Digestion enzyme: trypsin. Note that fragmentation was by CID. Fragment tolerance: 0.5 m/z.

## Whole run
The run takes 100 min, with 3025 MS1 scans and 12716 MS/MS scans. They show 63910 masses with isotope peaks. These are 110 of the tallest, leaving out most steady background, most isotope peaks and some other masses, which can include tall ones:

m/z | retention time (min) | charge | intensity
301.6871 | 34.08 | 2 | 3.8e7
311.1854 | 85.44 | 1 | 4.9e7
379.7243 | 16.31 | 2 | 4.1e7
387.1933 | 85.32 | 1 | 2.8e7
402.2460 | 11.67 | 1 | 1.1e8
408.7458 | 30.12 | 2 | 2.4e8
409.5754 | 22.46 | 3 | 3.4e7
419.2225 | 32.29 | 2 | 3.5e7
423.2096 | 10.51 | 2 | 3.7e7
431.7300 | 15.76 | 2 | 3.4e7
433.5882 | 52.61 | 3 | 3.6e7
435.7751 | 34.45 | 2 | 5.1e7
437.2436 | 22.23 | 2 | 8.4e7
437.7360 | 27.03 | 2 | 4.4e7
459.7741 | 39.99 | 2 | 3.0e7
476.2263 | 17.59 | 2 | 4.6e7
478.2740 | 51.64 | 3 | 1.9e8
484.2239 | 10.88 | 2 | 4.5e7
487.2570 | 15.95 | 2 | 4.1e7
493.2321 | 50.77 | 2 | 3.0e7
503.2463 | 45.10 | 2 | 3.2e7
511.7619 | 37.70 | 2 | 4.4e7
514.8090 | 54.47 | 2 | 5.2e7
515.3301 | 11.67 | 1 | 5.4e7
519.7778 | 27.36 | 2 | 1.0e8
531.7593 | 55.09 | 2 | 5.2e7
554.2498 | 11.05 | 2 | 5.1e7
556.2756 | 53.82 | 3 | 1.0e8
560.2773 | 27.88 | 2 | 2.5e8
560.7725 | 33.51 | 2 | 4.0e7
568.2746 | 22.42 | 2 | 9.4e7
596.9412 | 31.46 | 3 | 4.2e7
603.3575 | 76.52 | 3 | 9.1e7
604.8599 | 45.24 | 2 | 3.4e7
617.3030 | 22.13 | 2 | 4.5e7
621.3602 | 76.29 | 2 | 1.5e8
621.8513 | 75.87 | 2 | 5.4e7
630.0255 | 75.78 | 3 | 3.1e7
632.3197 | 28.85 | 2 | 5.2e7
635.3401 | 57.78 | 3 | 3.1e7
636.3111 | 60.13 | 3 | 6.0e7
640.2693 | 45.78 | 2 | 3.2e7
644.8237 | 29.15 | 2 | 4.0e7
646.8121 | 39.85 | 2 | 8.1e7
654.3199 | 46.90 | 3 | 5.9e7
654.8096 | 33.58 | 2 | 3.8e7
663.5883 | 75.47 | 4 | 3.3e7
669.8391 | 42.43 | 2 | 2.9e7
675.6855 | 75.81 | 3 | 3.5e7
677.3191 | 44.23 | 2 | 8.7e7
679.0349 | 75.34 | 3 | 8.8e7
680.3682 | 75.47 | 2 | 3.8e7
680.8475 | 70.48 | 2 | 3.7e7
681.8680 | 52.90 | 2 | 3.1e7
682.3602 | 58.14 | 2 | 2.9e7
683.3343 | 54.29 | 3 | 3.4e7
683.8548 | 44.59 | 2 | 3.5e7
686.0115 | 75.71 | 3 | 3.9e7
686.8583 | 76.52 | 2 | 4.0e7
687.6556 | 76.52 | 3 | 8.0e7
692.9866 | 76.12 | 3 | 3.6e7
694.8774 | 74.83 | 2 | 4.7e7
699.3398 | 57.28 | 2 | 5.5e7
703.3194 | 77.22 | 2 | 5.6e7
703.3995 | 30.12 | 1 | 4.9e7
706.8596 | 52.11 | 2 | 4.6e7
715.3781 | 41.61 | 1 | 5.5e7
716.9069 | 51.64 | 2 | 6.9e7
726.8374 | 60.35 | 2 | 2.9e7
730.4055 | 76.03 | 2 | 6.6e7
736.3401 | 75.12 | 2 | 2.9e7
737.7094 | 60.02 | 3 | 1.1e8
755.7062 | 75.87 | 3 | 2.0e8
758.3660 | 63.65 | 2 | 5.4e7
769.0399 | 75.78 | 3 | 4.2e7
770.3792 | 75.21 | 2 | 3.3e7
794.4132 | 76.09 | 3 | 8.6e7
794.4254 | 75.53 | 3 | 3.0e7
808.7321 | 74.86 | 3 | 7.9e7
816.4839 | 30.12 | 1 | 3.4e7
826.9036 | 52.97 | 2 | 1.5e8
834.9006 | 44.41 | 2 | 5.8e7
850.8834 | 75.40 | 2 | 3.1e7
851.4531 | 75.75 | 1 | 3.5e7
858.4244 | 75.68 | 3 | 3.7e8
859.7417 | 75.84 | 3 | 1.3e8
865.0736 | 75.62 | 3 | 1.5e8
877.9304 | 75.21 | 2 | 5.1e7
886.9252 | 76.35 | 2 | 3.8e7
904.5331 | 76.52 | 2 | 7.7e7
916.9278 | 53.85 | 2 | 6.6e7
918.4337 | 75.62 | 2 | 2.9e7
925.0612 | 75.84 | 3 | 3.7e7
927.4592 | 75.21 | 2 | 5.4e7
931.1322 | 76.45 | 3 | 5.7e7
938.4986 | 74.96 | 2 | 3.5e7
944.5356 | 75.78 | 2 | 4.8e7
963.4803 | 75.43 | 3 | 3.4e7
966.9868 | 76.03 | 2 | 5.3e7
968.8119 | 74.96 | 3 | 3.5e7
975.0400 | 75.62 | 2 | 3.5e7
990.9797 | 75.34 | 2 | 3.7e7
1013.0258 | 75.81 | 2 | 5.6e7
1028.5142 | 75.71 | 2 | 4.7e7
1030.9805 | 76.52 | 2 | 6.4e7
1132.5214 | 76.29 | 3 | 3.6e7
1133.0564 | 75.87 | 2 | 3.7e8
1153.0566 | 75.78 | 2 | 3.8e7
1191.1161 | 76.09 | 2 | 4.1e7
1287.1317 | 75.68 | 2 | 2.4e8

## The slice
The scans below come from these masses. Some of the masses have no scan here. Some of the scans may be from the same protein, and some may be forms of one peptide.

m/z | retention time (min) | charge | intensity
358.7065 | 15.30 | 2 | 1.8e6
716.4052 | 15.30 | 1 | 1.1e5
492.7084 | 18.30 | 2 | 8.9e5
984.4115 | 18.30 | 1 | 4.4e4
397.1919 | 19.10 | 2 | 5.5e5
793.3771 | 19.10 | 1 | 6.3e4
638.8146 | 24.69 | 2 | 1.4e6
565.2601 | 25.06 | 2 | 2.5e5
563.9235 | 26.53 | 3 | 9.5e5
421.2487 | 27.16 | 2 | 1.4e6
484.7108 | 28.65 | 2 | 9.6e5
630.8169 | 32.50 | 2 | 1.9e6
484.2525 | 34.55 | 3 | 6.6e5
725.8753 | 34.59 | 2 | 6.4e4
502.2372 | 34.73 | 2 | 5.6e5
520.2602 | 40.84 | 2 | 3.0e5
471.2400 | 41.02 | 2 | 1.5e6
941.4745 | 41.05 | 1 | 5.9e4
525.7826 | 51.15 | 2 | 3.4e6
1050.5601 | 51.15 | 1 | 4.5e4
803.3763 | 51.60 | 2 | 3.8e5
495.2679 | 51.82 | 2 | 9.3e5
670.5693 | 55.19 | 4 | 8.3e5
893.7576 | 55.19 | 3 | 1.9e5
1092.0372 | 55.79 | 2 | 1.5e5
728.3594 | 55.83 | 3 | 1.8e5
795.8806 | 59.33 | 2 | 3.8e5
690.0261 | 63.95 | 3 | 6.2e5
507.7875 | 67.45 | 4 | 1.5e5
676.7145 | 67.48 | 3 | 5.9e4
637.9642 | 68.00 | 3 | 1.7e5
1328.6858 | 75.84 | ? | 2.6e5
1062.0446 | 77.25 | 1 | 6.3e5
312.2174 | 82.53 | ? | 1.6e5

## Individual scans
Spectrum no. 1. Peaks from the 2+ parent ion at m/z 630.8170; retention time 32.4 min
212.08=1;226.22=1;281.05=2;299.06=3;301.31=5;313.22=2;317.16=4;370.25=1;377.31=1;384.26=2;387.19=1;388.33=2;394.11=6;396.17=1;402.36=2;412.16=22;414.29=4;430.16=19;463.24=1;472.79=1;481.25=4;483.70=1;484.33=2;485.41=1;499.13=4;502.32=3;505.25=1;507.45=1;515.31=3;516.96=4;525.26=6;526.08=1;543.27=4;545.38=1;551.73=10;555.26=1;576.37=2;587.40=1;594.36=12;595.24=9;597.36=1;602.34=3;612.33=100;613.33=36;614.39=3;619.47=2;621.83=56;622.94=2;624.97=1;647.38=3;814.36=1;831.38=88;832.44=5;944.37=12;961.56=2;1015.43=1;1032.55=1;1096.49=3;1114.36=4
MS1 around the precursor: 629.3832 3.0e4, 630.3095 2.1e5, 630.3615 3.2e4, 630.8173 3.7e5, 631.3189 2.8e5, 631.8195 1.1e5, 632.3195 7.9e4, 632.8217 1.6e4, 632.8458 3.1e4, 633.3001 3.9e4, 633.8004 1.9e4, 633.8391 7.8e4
Likeliest peptide: SAGTLPDNGAMVK
Certainty: 99%
From: Phosphoglucomutase (SAMN02745229_01555, A0A1M5YL40, Butyrivibrio fibrisolvens)
Annotation:
ion	m/z
b(4)-18	299.06
b(4)	317.16
a(5)	402.36
b(5)-18	412.16
b(5)	430.16
a(6)	499.13
y(11)(2+)	551.73
y(6)-17	602.34
prec-18(2+)	621.83
y(8)	831.38
y(8)+i	832.44
y(9)	944.37
b(12)-18	1096.49
b(12)	1114.36

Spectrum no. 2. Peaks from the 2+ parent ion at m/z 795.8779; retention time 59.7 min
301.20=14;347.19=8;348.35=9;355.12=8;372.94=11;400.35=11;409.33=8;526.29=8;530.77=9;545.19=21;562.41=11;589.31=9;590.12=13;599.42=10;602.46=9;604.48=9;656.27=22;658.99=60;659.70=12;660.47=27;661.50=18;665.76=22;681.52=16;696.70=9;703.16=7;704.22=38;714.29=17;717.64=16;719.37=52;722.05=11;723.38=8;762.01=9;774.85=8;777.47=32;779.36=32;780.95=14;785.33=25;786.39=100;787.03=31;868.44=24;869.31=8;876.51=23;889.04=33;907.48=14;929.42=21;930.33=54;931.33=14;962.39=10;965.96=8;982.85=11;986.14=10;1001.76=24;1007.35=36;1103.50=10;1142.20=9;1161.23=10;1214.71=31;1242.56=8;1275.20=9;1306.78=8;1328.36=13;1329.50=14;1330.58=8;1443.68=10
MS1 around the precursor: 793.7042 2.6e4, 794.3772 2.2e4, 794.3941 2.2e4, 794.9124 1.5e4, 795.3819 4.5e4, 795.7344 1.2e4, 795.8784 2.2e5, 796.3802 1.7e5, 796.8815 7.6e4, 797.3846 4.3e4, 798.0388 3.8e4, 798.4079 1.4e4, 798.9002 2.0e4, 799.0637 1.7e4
Likeliest peptide: VGAELLMATDPDSDR picked at isotope +1
Certainty: 99%
From: Phosphoglucomutase (SAMN02745229_01555, A0A1M5YL40, Butyrivibrio fibrisolvens)
Annotation:
ion	m/z
y(5)	589.31
y(6)	704.22
b(7)	714.29
b(8)	785.33
prec-18(2+)	786.39
b(9)-18	868.44
b(9)-18+i	869.31
y(9)	1007.35

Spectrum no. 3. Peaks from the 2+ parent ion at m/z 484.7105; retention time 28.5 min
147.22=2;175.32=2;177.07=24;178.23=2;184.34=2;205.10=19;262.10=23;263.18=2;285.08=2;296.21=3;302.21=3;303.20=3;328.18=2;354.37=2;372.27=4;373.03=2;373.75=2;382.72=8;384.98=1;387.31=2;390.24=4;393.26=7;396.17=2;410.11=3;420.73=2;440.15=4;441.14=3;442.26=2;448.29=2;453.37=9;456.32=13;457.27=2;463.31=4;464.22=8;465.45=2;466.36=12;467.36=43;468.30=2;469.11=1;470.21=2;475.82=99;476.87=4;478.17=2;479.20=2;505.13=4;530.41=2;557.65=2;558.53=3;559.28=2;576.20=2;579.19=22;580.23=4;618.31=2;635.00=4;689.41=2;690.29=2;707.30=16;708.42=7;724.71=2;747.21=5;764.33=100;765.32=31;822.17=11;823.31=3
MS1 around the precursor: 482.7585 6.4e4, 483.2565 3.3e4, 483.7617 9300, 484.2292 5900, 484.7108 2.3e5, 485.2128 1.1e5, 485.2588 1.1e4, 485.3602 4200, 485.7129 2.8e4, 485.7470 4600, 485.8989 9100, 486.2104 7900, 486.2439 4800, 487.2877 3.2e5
Likeliest peptide: GFGQDAMDK
Certainty: 99%
From: Phosphoglucomutase (SAMN02745229_01555, A0A1M5YL40, Butyrivibrio fibrisolvens)
Annotation:
ion	m/z
a(2)	177.07
b(2)	205.10
y(2) or b(3)	262.10
b(4)-18	372.27
y(7)(2+)	382.72
b(4)	390.24
y(3)	393.26
y(8)(2+)	456.32
y(4)	464.22
prec-18(2+)	475.82
b(5)	505.13
b(6)	576.20
y(5)	579.19
y(5)+i	580.23
y(6) or b(7)	707.30
y(7)-17	747.21
y(7)	764.33
y(7)+i	765.32
b(8)	822.17
b(8)+i	823.31

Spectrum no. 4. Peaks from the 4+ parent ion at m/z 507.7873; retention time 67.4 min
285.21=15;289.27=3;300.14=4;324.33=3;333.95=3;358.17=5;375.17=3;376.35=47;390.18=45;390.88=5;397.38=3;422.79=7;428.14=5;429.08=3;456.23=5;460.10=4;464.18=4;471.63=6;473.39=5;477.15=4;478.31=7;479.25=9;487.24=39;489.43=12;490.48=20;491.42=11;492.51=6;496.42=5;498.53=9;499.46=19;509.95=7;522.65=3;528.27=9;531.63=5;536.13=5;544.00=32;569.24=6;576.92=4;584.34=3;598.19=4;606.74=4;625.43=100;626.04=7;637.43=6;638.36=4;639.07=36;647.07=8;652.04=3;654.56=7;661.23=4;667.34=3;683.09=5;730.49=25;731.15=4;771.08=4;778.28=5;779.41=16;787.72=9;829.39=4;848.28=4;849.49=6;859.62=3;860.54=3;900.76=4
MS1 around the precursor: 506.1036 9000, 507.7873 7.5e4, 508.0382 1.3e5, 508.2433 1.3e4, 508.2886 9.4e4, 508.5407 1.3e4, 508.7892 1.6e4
Likeliest peptide: LPKDDPLYIELDEIVKK
Certainty: 99%
From: Phosphoglucomutase (SAMN02745229_01555, A0A1M5YL40, Butyrivibrio fibrisolvens)
Annotation:
ion	m/z
b(5)(2+)	285.21
b(7)(2+)	390.18
y(4) or y(8)(2+)	487.24
b(9)(2+)	528.27
y(9)(2+)	544.00
b(5)	569.24
y(10)(2+)	625.43
y(16)(3+)	639.07
y(12)(2+)	730.49
b(7)	779.41
y(13)(2+)	787.72

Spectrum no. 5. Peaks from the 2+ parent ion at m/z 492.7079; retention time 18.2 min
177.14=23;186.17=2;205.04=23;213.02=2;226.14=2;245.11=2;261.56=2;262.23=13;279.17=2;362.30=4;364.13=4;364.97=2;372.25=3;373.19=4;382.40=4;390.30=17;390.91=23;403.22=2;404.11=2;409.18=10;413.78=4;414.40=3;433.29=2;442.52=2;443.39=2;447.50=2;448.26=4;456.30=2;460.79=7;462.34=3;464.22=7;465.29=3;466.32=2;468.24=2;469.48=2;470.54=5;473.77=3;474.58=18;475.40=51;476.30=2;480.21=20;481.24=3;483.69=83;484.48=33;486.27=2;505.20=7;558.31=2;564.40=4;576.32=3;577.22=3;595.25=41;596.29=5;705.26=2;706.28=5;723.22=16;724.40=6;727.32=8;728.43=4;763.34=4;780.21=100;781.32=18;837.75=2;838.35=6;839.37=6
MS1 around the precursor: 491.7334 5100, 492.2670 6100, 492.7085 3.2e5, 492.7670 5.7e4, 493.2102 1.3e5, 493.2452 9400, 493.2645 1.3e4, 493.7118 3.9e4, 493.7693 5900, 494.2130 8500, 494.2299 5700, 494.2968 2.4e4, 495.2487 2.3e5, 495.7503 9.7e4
Compared with scan 3, the neutral mass is about 15.99 Da heavier. Recurring here: scan 3's b(2), b(4), b(5) and b(6). Shifted by that mass: that scan's b(8) to 838.35, y(3) to 409.18, y(4) to 480.21, y(5) to 595.25, y(7) to 780.21.
Likeliest peptide: GFGQDAM[Oxidation]DK
Certainty: 99%
From: Phosphoglucomutase (SAMN02745229_01555, A0A1M5YL40, Butyrivibrio fibrisolvens)
Annotation:
ion	m/z
a(2)	177.14
b(2)	205.04
y(2) or b(3)	262.23
b(4)-18	372.25
b(4)-17	373.19
b(4)	390.30
y(7)(2+)	390.91
y(3)	409.18
y(4)-18	462.34
y(4)	480.21
y(4)+i	481.24
prec-18(2+)	483.69
b(5)	505.20
b(6)-18	558.31
b(6)	576.32
y(5)	595.25
y(5)+i	596.29
y(6) or b(7)	723.22
y(7)-17	763.34
y(7)	780.21
y(7)+i	781.32
b(8)	838.35

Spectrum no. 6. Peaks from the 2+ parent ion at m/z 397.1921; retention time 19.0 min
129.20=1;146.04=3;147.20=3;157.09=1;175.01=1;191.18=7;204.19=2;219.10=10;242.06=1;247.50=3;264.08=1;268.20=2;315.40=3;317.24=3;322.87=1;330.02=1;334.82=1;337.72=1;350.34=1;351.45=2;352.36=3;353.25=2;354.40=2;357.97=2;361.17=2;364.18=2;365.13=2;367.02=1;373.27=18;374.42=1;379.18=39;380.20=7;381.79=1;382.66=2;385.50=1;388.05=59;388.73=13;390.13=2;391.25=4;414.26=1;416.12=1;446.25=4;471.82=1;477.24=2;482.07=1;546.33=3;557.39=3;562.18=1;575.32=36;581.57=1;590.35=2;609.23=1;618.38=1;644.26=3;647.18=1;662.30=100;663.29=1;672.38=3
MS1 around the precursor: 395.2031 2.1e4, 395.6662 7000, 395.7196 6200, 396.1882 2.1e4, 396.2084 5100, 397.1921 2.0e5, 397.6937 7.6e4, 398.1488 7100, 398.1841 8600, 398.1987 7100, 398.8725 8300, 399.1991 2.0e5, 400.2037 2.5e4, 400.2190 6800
Likeliest peptide: MSEELGK
Certainty: 99%
From: Phosphoglucomutase (SAMN02745229_01555, A0A1M5YL40, Butyrivibrio fibrisolvens)
Annotation:
ion	m/z
a(2)	191.18
y(2)	204.19
b(2)	219.10
y(3)	317.24
prec-18(2+)	388.05
y(4)	446.25
y(5)-18	557.39
y(5)	575.32
y(6)-18	644.26
y(6)	662.30
y(6)+i	663.29

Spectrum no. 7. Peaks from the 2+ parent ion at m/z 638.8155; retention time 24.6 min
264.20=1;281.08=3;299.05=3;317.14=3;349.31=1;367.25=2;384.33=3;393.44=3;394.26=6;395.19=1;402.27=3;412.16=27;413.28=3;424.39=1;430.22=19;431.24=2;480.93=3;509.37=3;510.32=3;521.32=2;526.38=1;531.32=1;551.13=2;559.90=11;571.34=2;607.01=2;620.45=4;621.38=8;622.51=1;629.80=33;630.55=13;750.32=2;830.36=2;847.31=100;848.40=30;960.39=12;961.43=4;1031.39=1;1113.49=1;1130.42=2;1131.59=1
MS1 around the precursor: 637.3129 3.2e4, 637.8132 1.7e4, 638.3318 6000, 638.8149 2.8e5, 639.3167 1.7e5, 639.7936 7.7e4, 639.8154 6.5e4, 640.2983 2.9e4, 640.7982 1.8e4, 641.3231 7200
Against scan 1, this peptide measures about 16.00 Da heavier. The peaks in common include that scan's b(4) and b(5). Moved by the same mass, divided by the ion's charge: scan 1's b(12) to 1130.42, y(8) to 847.31, y(9) to 960.39, y(11)(2+) to 559.90.
Likeliest peptide: SAGTLPDNGAM[Oxidation]VK
Certainty: 99%
From: Phosphoglucomutase (SAMN02745229_01555, A0A1M5YL40, Butyrivibrio fibrisolvens)
Annotation:
ion	m/z
b(4)-18	299.05
b(4)	317.14
a(5)	402.27
b(5)-18	412.16
b(5)-18+i	413.28
b(5)	430.22
b(5)+i	431.24
y(9)(2+)	480.93
b(6)-18	509.37
y(5)	521.32
y(11)(2+)	559.90
prec-18(2+)	629.80
y(8)	847.31
y(8)+i	848.40
y(9)	960.39
y(9)+i	961.43
b(11)	1031.39
b(12)-17	1113.49
b(12)	1130.42
b(12)+i	1131.59

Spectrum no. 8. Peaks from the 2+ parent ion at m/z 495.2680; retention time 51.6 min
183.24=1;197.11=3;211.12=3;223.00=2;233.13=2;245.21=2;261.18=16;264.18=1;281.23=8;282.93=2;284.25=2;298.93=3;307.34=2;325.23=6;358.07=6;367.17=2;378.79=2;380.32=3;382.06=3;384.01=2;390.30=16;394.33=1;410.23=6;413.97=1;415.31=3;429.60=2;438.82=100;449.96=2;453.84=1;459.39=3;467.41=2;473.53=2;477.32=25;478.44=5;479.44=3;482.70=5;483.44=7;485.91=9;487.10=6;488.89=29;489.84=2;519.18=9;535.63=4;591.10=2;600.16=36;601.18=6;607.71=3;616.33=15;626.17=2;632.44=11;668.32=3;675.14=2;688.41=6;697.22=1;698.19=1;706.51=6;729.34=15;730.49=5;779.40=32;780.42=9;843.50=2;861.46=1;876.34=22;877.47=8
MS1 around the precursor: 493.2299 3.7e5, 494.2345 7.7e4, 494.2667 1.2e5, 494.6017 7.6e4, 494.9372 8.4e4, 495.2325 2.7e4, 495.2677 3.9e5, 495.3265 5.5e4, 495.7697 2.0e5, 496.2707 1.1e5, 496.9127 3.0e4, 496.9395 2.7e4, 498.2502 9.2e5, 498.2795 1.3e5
Likeliest peptide: IPFLEENK
Certainty: 95%
From: Phosphoglucomutase (SAMN02745229_01555, A0A1M5YL40, Butyrivibrio fibrisolvens)
Annotation:
ion	m/z
b(2)	211.12
y(2)	261.18
b(3)	358.07
y(3) or y(6)(2+)	390.30
y(7)(2+)	438.82
y(4)	519.18
b(5)	600.16
b(5)+i	601.18
y(5)	632.44
b(6)	729.34
b(6)+i	730.49
y(6)	779.40
y(6)+i	780.42
y(7)	876.34
y(7)+i	877.47

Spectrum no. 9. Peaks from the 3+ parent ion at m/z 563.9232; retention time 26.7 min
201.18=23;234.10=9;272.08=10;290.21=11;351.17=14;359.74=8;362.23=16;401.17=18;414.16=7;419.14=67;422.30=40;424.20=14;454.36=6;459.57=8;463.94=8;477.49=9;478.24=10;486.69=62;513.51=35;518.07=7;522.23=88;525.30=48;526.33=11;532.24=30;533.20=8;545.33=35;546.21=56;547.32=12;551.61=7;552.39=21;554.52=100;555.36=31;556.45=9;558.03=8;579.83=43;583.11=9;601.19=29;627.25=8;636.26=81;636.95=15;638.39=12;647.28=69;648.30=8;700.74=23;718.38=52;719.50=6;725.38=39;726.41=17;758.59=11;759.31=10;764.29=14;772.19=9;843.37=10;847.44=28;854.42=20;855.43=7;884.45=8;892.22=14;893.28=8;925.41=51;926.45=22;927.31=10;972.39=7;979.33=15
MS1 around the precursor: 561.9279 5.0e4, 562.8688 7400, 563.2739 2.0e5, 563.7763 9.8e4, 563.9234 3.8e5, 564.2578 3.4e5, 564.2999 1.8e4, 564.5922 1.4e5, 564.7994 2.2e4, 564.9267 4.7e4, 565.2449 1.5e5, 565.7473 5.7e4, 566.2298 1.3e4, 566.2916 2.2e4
Likeliest peptide: KSETDPNAEADIEDR
Certainty: 99%
From: Phosphoglucomutase (SAMN02745229_01555, A0A1M5YL40, Butyrivibrio fibrisolvens)
Annotation:
ion	m/z
y(2)-18	272.08
y(2)	290.21
y(6)(2+)	359.74
y(3)-18	401.17
y(3)	419.14
b(8)(2+)	422.30
y(7)(2+)	424.20
y(8)(2+)	459.57
b(9)(2+)	486.69
b(10)(2+)	522.23
y(4)	532.24
y(4)+i	533.20
prec-18(3+)	558.03
b(11)(2+)	579.83
b(12)-18(2+)	627.25
b(12)(2+)	636.26
y(5)	647.28
y(5)+i	648.30
b(13)(2+)	700.74
y(6)	718.38
y(6)+i	719.50
b(14)(2+)	758.59
b(8)	843.37
y(7)	847.44
b(9)	972.39

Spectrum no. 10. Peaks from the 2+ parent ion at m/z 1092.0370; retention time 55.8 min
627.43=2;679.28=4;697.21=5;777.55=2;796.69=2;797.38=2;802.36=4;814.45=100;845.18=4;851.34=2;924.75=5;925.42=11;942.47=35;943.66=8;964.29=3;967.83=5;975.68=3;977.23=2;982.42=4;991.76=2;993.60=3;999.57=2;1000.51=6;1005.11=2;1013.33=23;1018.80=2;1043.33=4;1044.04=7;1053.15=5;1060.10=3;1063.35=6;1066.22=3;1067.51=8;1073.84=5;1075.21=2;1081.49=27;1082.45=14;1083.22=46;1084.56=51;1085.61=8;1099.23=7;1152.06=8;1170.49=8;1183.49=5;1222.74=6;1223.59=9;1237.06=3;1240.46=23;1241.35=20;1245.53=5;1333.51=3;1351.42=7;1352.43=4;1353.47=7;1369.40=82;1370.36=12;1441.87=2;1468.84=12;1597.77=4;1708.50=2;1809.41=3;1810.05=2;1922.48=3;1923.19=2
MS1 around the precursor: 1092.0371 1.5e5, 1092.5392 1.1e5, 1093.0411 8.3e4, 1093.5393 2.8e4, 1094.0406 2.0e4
Likeliest peptide: TFSSYEDLGVAAQPQNTLNK
Certainty: 99%
From: Uncharacterized protein (SAMN02745229_03708, A0A1M6EC77, Butyrivibrio fibrisolvens)
Annotation:
ion	m/z
b(6)-18	697.21
y(7)-17	797.38
a(7)	802.36
y(7)	814.45
b(8)-18 or y(8)-17	925.42
y(8)	942.47
y(8)+i	943.66
b(9)-18	982.42
b(9)	1000.51
y(9)	1013.33
y(10)-17	1067.51
b(10)-18	1081.49
b(10)-18+i	1082.45
prec-18(2+)	1083.22
y(10)	1084.56
y(10)+i	1085.61
b(11)	1170.49
y(11)	1183.49
y(12)-18	1222.74
b(12)-18 or y(12)-17	1223.59
y(12)	1240.46
y(12)+i	1241.35
b(13)	1369.40
b(13)+i	1370.36
y(14)	1468.84
y(15)	1597.77

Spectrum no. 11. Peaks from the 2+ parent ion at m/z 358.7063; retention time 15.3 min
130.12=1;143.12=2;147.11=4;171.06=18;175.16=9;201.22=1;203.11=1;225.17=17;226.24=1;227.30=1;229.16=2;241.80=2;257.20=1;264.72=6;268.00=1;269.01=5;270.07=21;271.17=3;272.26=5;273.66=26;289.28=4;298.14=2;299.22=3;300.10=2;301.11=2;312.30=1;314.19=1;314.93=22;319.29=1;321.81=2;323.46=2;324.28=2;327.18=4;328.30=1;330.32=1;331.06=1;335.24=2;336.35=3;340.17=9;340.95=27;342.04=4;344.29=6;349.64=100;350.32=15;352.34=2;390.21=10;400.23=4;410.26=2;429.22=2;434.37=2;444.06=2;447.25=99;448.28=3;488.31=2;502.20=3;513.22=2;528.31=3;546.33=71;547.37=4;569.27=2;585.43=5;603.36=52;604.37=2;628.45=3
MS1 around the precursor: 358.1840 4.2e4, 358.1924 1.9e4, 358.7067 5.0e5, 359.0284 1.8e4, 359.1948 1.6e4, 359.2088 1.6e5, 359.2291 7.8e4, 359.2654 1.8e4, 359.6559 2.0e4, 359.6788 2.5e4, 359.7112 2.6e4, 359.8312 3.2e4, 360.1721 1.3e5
Likeliest peptide: IGVGTNR
Certainty: 99%
From: Phosphoglucomutase (SAMN02745229_01555, A0A1M5YL40, Butyrivibrio fibrisolvens)
Annotation:
ion	m/z
a(2)	143.12
b(2)	171.06
y(1)	175.16
b(3)	270.07
y(5)(2+)	273.66
y(2)	289.28
a(4)	299.22
b(4)	327.18
prec-18(2+)	349.64
y(3)	390.21
a(5)	400.23
y(4)	447.25
y(4)+i	448.28
y(5)-18	528.31
y(5)	546.33
y(5)+i	547.37
y(6)	603.36
y(6)+i	604.37

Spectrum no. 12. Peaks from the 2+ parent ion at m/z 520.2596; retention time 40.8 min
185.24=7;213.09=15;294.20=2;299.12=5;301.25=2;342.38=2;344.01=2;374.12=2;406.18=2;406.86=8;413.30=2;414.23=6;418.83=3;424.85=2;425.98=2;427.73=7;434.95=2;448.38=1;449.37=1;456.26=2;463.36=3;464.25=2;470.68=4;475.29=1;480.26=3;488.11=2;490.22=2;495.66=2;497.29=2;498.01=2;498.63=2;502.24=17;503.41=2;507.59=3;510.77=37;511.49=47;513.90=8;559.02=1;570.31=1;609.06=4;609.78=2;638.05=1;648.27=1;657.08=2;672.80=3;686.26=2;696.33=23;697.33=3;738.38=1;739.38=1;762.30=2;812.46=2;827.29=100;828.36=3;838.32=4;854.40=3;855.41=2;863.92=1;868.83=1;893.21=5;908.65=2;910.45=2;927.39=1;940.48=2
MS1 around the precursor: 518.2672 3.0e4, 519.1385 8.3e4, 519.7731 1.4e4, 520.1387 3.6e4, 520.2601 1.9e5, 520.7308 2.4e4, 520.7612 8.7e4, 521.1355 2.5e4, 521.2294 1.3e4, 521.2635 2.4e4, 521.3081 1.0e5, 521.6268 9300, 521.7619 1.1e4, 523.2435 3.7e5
Likeliest peptide: VLMSEEGFK
Certainty: 95%
From: Uncharacterized protein (SAMN02745229_03708, A0A1M6EC77, Butyrivibrio fibrisolvens)
Annotation:
ion	m/z
a(2)	185.24
b(2)	213.09
y(2)	294.20
b(3)	344.01
y(8)(2+)	470.68
y(4)	480.26
prec-18(2+)	511.49
y(6)	696.33
y(6)+i	697.33
y(7)	827.29
y(7)+i	828.36
b(8)	893.21

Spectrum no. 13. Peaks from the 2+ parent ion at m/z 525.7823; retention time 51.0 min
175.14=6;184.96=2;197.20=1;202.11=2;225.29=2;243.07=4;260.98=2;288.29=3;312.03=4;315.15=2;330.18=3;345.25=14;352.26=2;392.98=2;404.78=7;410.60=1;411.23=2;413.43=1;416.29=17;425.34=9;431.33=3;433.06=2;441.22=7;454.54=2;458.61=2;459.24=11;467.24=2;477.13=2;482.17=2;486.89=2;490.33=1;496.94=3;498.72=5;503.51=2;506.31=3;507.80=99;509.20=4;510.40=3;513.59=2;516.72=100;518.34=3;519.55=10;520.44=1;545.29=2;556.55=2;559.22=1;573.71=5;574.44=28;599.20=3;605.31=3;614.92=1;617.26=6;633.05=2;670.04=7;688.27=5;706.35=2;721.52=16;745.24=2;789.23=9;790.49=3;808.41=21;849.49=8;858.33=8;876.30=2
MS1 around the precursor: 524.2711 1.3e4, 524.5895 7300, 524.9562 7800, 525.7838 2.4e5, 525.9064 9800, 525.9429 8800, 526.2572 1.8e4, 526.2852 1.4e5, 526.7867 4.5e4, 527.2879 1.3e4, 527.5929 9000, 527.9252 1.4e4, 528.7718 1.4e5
Likeliest peptide: ELSFGTAGLR
Certainty: 99%
From: Phosphoglucomutase (SAMN02745229_01555, A0A1M5YL40, Butyrivibrio fibrisolvens)
Annotation:
ion	m/z
y(1)	175.14
b(2)	243.07
y(2)	288.29
b(3)	330.18
y(3)	345.25
y(8)(2+)	404.78
y(4)	416.29
b(4)-18	459.24
b(4)	477.13
a(5)	506.31
prec-18(2+)	516.72
y(6)	574.44
b(6)-18	617.26
b(7)-18	688.27
b(7)	706.35
y(7)	721.52
y(8)-18	790.49
y(8)	808.41
b(9)-18	858.33

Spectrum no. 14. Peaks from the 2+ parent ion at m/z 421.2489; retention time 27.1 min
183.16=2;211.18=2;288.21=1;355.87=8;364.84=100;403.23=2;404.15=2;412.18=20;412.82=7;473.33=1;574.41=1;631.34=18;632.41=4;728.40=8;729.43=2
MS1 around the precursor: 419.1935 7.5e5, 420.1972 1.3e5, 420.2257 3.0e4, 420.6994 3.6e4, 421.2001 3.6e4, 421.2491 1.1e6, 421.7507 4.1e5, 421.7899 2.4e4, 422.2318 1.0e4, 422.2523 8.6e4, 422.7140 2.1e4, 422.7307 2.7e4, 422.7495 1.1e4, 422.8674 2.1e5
Likeliest peptide: IPGTNALR
Certainty: 99%
From: Phosphoglucomutase (SAMN02745229_01555, A0A1M5YL40, Butyrivibrio fibrisolvens)
Annotation:
ion	m/z
a(2)	183.16
b(2)	211.18
y(2)	288.21
y(7)-18(2+)	355.87
y(7)(2+)	364.84
prec-18(2+)	412.18
y(4)	473.33
y(6)	631.34
y(6)+i	632.41
y(7)	728.40
y(7)+i	729.43

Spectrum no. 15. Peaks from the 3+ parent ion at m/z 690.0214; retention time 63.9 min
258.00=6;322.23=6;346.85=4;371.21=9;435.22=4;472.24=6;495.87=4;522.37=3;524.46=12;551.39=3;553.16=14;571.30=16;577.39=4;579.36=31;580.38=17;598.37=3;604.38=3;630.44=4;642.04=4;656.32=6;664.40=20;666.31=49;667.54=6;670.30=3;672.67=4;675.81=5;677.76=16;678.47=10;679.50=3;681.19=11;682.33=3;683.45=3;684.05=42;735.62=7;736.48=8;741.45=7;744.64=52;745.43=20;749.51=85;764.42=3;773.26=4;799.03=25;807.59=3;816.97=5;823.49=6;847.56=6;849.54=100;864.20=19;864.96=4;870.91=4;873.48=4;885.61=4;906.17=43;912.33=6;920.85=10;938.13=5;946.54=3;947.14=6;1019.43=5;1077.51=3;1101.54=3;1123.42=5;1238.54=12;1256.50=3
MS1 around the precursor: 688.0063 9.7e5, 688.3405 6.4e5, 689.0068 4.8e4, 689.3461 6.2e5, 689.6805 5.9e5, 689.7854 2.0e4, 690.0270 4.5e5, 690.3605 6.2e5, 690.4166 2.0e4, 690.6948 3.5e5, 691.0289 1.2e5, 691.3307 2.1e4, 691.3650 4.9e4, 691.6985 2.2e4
Likeliest peptide: SGLITVLGPEYDREYLDK
Certainty: 90%
From: Phosphoglucomutase (SAMN02745229_01555, A0A1M5YL40, Butyrivibrio fibrisolvens)
Annotation:
ion	m/z
b(3)	258.00
b(4)	371.21
b(5)	472.24
y(8)(2+)	551.39
b(6)-18	553.16
b(6)	571.30
y(10)(2+)	664.40
b(7)-18	666.31
prec-18(3+)	684.05
b(8)	741.45
y(12)(2+)	749.51
y(13)(2+)	799.03
y(6)	823.49
b(15)(2+)	847.56
y(14)(2+)	849.54
y(15)(2+)	906.17
y(8)	1101.54

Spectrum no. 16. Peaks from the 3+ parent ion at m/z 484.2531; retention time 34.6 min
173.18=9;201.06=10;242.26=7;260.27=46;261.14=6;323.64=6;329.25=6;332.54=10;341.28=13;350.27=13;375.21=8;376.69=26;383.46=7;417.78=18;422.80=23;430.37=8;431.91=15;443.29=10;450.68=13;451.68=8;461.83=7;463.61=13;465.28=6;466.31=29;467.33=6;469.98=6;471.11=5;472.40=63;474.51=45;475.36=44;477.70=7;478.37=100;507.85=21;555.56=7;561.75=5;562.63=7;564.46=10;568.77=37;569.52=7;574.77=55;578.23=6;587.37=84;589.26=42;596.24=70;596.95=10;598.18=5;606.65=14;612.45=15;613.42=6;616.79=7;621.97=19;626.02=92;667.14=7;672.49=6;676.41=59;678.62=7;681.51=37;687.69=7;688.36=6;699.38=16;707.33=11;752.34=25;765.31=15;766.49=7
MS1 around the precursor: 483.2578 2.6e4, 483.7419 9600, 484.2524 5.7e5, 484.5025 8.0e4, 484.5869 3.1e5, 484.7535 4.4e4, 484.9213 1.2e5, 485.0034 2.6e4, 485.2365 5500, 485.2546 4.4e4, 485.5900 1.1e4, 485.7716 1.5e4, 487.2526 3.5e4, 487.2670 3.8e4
Likeliest peptide: VTKPDGTYDVDLK
Certainty: 99%
From: Uncharacterized protein (SAMN02745229_03708, A0A1M6EC77, Butyrivibrio fibrisolvens)
Annotation:
ion	m/z
a(2)	173.18
b(2)	201.06
y(2)-18	242.26
y(2)	260.27
b(3)	329.25
b(7)-18(2+)	341.28
b(7)(2+)	350.27
y(3)	375.21
y(6)(2+)	376.69
y(11)(3+)	417.78
b(8)-18(2+)	422.80
b(8)(2+)	431.91
y(4)	474.51
prec-18(3+)	478.37
y(10)(2+)	561.75
b(11)-18(2+)	587.37
y(5)	589.26
b(11)(2+)	596.24
y(11)(2+)	626.02
y(12)(2+)	676.41
b(7)	699.38
y(6)	752.34

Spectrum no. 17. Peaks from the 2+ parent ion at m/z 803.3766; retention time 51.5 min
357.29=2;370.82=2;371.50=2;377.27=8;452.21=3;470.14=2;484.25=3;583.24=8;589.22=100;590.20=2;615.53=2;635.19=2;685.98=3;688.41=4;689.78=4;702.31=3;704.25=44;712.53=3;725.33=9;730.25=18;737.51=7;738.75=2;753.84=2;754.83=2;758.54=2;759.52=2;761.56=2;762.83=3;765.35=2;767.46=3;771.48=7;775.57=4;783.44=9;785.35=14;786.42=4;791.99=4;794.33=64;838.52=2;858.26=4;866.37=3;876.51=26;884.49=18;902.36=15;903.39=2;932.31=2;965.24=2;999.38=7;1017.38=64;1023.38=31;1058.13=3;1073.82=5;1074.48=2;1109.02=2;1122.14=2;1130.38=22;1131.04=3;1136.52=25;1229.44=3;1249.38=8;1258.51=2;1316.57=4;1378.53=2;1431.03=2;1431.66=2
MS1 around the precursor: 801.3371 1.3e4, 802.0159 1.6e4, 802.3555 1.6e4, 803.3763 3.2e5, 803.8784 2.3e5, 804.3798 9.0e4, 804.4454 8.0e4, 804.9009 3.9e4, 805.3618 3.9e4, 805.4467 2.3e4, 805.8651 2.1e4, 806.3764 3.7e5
Likeliest peptide: VGAELLM[Oxidation]ATDPDSDR
Certainty: 99%
From: Phosphoglucomutase (SAMN02745229_01555, A0A1M5YL40, Butyrivibrio fibrisolvens)
Annotation:
ion	m/z
b(4)	357.29
y(3)	377.27
b(5)-18	452.21
b(5)	470.14
b(6)	583.24
y(5)	589.22
y(5)+i	590.20
y(12)(2+)	689.78
a(7)	702.31
y(6)	704.25
y(13)(2+)	725.33
b(7)	730.25
y(14)(2+)	753.84
b(8)-18	783.44
prec-18(2+)	794.33
y(8)-18	858.26
y(8)	876.51
b(9)-18	884.49
b(9)	902.36
b(9)+i	903.39
b(10)-18	999.38
b(10)	1017.38
y(9)	1023.38
y(10)	1136.52
b(12)	1229.44
b(13)	1316.57

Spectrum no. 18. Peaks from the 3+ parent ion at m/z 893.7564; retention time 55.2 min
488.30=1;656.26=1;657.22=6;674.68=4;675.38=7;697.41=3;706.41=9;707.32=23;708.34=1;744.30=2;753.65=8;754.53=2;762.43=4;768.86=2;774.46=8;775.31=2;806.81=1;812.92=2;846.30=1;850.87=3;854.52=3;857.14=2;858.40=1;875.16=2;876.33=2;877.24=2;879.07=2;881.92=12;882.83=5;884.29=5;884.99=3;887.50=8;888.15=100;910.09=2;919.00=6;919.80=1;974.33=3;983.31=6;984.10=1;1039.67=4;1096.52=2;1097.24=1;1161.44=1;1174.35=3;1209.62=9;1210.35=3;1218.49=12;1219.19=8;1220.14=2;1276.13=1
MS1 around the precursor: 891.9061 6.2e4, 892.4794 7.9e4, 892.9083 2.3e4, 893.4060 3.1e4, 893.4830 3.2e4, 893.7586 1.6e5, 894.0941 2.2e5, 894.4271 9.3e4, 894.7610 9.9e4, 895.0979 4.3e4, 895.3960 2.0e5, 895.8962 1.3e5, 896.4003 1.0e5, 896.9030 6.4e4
Likeliest peptide: ENDENLKESDTWFSIRPSGTEPK
Certainty: 90%
From: Phosphoglucomutase (SAMN02745229_01555, A0A1M5YL40, Butyrivibrio fibrisolvens)
Annotation:
ion	m/z
y(13)(2+)	753.65
y(20)(3+)	774.46
prec-18(3+)	888.15
y(16)(2+)	919.00
y(18)(2+)	1039.67
b(10)	1174.35
b(21)-18(2+) or y(21)-18(2+)	1209.62

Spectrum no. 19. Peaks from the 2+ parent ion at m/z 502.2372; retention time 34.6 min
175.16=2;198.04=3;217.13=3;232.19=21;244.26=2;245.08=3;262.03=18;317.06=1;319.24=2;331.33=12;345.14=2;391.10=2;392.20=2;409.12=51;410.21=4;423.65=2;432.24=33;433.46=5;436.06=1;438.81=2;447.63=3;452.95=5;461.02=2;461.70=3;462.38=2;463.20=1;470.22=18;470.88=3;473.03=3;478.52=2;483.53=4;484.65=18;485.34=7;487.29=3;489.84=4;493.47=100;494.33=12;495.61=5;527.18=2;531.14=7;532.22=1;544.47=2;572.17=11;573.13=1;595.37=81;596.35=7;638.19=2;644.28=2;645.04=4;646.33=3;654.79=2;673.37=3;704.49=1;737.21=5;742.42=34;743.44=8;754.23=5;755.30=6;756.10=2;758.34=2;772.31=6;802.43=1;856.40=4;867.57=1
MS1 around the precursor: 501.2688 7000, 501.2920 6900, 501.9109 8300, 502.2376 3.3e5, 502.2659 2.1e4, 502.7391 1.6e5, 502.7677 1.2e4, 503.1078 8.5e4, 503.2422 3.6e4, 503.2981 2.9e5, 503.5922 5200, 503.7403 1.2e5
Likeliest peptide: M[Oxidation]NFYTVGR
Certainty: 99%
From: Phosphoglucomutase (SAMN02745229_01555, A0A1M5YL40, Butyrivibrio fibrisolvens)
Annotation:
ion	m/z
y(1)	175.16
y(2)	232.19
b(2)-17	245.08
b(2)	262.03
y(3)	331.33
b(3)	409.12
b(3)+i	410.21
y(4)	432.24
prec-18(2+)	493.47
b(4)	572.17
b(4)+i	573.13
y(5)	595.37
y(5)+i	596.35
b(5)	673.37
y(6)	742.42
y(6)+i	743.44
b(6)-18	754.23
b(6)-17	755.30
b(6)	772.31
y(7)	856.40

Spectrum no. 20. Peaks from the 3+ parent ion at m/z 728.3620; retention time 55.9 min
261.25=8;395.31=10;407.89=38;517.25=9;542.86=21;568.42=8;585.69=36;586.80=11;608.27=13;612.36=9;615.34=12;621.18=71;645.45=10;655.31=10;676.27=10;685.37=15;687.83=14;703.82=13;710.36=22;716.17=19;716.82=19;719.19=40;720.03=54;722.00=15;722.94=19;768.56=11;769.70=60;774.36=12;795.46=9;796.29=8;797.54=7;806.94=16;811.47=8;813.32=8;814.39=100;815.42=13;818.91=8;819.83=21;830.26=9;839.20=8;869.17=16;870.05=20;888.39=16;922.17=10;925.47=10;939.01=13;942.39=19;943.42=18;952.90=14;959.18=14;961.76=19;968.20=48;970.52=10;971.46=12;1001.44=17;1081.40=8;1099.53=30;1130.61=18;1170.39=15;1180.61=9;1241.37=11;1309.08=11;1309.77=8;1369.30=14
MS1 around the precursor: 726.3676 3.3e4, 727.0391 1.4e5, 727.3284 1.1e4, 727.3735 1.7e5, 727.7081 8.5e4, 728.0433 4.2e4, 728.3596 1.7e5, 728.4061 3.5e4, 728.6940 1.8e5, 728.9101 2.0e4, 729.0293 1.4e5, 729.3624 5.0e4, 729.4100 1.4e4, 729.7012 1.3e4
Same neutral mass as scan 10, in a different charge state and at about the same time. The peaks in common include scan 10's b(11), y(7) and y(8).
Likeliest peptide: TFSSYEDLGVAAQPQNTLNK
Certainty: 90%
From: Uncharacterized protein (SAMN02745229_03708, A0A1M6EC77, Butyrivibrio fibrisolvens)
Annotation:
ion	m/z
y(2)	261.25
y(7)(2+)	407.89
y(10)(2+)	542.86
b(5)-18	568.42
b(11)(2+)	585.69
b(12)(2+) or y(12)(2+)	621.18
b(13)-18(2+)	676.27
b(13)(2+)	685.37
y(7)-17	797.54
y(7)	814.39
y(7)+i	815.42
b(7)	830.26
y(8)-17 or b(8)-18	925.47
y(8)	942.39
b(18)-18(2+)	952.90
y(18)(2+)	968.20
b(10)-18	1081.40
b(10)	1099.53
b(11)	1170.39
b(12)	1241.37

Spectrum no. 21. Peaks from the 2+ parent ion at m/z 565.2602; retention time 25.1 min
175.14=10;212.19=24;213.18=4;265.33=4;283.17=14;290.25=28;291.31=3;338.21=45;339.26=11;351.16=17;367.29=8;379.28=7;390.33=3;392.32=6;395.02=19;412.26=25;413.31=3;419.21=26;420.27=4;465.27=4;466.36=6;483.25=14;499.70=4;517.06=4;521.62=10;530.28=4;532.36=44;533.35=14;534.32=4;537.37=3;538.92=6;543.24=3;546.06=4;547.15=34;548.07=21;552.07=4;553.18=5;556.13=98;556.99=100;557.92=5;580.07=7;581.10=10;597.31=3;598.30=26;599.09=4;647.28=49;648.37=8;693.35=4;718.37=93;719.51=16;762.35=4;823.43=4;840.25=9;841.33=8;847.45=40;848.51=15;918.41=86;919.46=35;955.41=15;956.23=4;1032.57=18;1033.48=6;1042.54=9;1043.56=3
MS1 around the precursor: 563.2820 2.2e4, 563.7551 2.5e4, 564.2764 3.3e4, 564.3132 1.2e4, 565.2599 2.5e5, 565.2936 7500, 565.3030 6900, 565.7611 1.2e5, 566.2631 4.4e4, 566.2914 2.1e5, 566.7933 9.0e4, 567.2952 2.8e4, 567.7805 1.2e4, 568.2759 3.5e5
Compared with scan 9, this peptide measures about 560.24 Da lighter. Recurring here: scan 9's y(2), y(3), y(4), y(5), y(6) and y(7). Shifted by that mass: scan 9's b(8) to 283.17 (b(3) here), b(9) to 412.26 (b(4) here).
Likeliest peptide: PNAEADIEDR
Certainty: 99%
From: Phosphoglucomutase (SAMN02745229_01555, A0A1M5YL40, Butyrivibrio fibrisolvens)
Annotation:
ion	m/z
y(1)	175.14
b(2)	212.19
b(3)	283.17
y(2)	290.25
b(4)	412.26
b(4)+i	413.31
y(3)	419.21
y(3)+i	420.27
b(5)-18	465.27
b(5)-17	466.36
b(5)	483.25
y(4)	532.36
y(4)+i	533.35
prec-18(2+)	556.13
b(6)	598.30
y(5)	647.28
y(5)+i	648.37
b(7)-18	693.35
y(6)	718.37
y(6)+i	719.51
b(8)-17	823.43
y(7)	847.45
y(7)+i	848.51
y(8)	918.41
y(8)+i	919.46
b(9)	955.41
b(9)+i	956.23
y(9)	1032.57
y(9)+i	1033.48

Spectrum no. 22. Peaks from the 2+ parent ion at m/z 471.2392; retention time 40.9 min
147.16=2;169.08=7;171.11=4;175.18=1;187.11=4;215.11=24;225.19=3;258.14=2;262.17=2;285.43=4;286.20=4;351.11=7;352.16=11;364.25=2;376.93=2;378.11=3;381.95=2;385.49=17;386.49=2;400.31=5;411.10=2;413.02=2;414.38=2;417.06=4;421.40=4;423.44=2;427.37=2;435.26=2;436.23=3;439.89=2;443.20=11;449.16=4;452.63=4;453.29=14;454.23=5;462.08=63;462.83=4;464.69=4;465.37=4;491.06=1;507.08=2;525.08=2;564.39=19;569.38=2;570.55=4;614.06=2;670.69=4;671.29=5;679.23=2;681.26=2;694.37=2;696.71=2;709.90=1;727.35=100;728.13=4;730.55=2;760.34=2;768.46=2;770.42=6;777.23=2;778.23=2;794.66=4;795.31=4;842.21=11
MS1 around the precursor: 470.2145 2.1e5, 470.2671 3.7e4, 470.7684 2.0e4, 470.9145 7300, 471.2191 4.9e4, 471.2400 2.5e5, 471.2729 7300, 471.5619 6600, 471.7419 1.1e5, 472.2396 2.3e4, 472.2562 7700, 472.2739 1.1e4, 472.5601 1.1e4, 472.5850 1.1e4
Likeliest peptide: VDYFNGVK
Certainty: 99%
From: Phosphoglucomutase (SAMN02745229_01555, A0A1M5YL40, Butyrivibrio fibrisolvens)
Annotation:
ion	m/z
y(1)	147.16
a(2)	187.11
b(2)	215.11
b(3)	378.11
y(4)	417.06
prec-18(2+)	462.08
y(5)	564.39
b(6)-17	679.23
y(6)	727.35
b(7)-17	778.23
b(7)	795.31
y(7)	842.21

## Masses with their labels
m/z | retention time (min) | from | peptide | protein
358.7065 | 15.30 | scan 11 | IGVGTNR | Phosphoglucomutase (A0A1M5YL40)
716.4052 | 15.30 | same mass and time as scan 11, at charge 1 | IGVGTNR | Phosphoglucomutase (A0A1M5YL40)
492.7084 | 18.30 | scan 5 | GFGQDAM[Oxidation]DK | Phosphoglucomutase (A0A1M5YL40)
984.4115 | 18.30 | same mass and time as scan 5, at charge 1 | GFGQDAM[Oxidation]DK | Phosphoglucomutase (A0A1M5YL40)
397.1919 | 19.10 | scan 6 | MSEELGK | Phosphoglucomutase (A0A1M5YL40)
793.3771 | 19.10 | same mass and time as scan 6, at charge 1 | MSEELGK | Phosphoglucomutase (A0A1M5YL40)
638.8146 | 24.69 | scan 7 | SAGTLPDNGAM[Oxidation]VK | Phosphoglucomutase (A0A1M5YL40)
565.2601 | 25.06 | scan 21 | PNAEADIEDR | Phosphoglucomutase (A0A1M5YL40)
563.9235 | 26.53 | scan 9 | KSETDPNAEADIEDR | Phosphoglucomutase (A0A1M5YL40)
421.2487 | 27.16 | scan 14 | IPGTNALR | Phosphoglucomutase (A0A1M5YL40)
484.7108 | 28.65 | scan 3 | GFGQDAMDK | Phosphoglucomutase (A0A1M5YL40)
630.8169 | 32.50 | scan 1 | SAGTLPDNGAMVK | Phosphoglucomutase (A0A1M5YL40)
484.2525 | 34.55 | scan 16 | VTKPDGTYDVDLK | Uncharacterized protein (A0A1M6EC77)
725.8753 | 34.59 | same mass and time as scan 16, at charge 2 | VTKPDGTYDVDLK | Uncharacterized protein (A0A1M6EC77)
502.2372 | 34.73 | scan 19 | M[Oxidation]NFYTVGR | Phosphoglucomutase (A0A1M5YL40)
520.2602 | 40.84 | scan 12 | VLMSEEGFK | Uncharacterized protein (A0A1M6EC77)
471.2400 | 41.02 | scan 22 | VDYFNGVK | Phosphoglucomutase (A0A1M5YL40)
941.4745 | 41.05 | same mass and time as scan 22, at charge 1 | VDYFNGVK | Phosphoglucomutase (A0A1M5YL40)
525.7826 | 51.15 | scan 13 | ELSFGTAGLR | Phosphoglucomutase (A0A1M5YL40)
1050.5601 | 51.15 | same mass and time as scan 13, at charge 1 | ELSFGTAGLR | Phosphoglucomutase (A0A1M5YL40)
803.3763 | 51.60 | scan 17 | VGAELLM[Oxidation]ATDPDSDR | Phosphoglucomutase (A0A1M5YL40)
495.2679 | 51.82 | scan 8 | IPFLEENK | Phosphoglucomutase (A0A1M5YL40)
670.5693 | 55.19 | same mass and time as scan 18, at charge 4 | ENDENLKESDTWFSIRPSGTEPK | Phosphoglucomutase (A0A1M5YL40)
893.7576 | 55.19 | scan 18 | ENDENLKESDTWFSIRPSGTEPK | Phosphoglucomutase (A0A1M5YL40)
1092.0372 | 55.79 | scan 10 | TFSSYEDLGVAAQPQNTLNK | Uncharacterized protein (A0A1M6EC77)
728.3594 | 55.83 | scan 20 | TFSSYEDLGVAAQPQNTLNK | Uncharacterized protein (A0A1M6EC77)
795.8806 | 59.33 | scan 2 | VGAELLMATDPDSDR picked at isotope +1 | Phosphoglucomutase (A0A1M5YL40)
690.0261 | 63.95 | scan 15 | SGLITVLGPEYDREYLDK | Phosphoglucomutase (A0A1M5YL40)
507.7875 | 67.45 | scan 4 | LPKDDPLYIELDEIVKK | Phosphoglucomutase (A0A1M5YL40)
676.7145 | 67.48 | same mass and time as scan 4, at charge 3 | LPKDDPLYIELDEIVKK | Phosphoglucomutase (A0A1M5YL40)
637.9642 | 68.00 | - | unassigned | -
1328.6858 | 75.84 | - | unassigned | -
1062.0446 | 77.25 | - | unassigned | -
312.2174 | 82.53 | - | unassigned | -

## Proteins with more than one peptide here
- Scans 1, 2, 3, 4, 5, 6, 7, 8, 9, 11, 13, 14, 15, 17, 18, 19, 21 and 22: 15 peptides of Phosphoglucomutase (SAMN02745229_01555, A0A1M5YL40, Butyrivibrio fibrisolvens). These scans cover residues 14-44, 48-57, 60-74, 85-93, 187-194, 204-221, 293-299, 301-315, 349-361, 394-401, 518-525 and 530-552 of its 586 residues.
- Scans 10, 12, 16 and 20: 3 peptides of Uncharacterized protein (SAMN02745229_03708, A0A1M6EC77, Butyrivibrio fibrisolvens). These scans cover residues 119-127 and 194-226 of its 407 residues.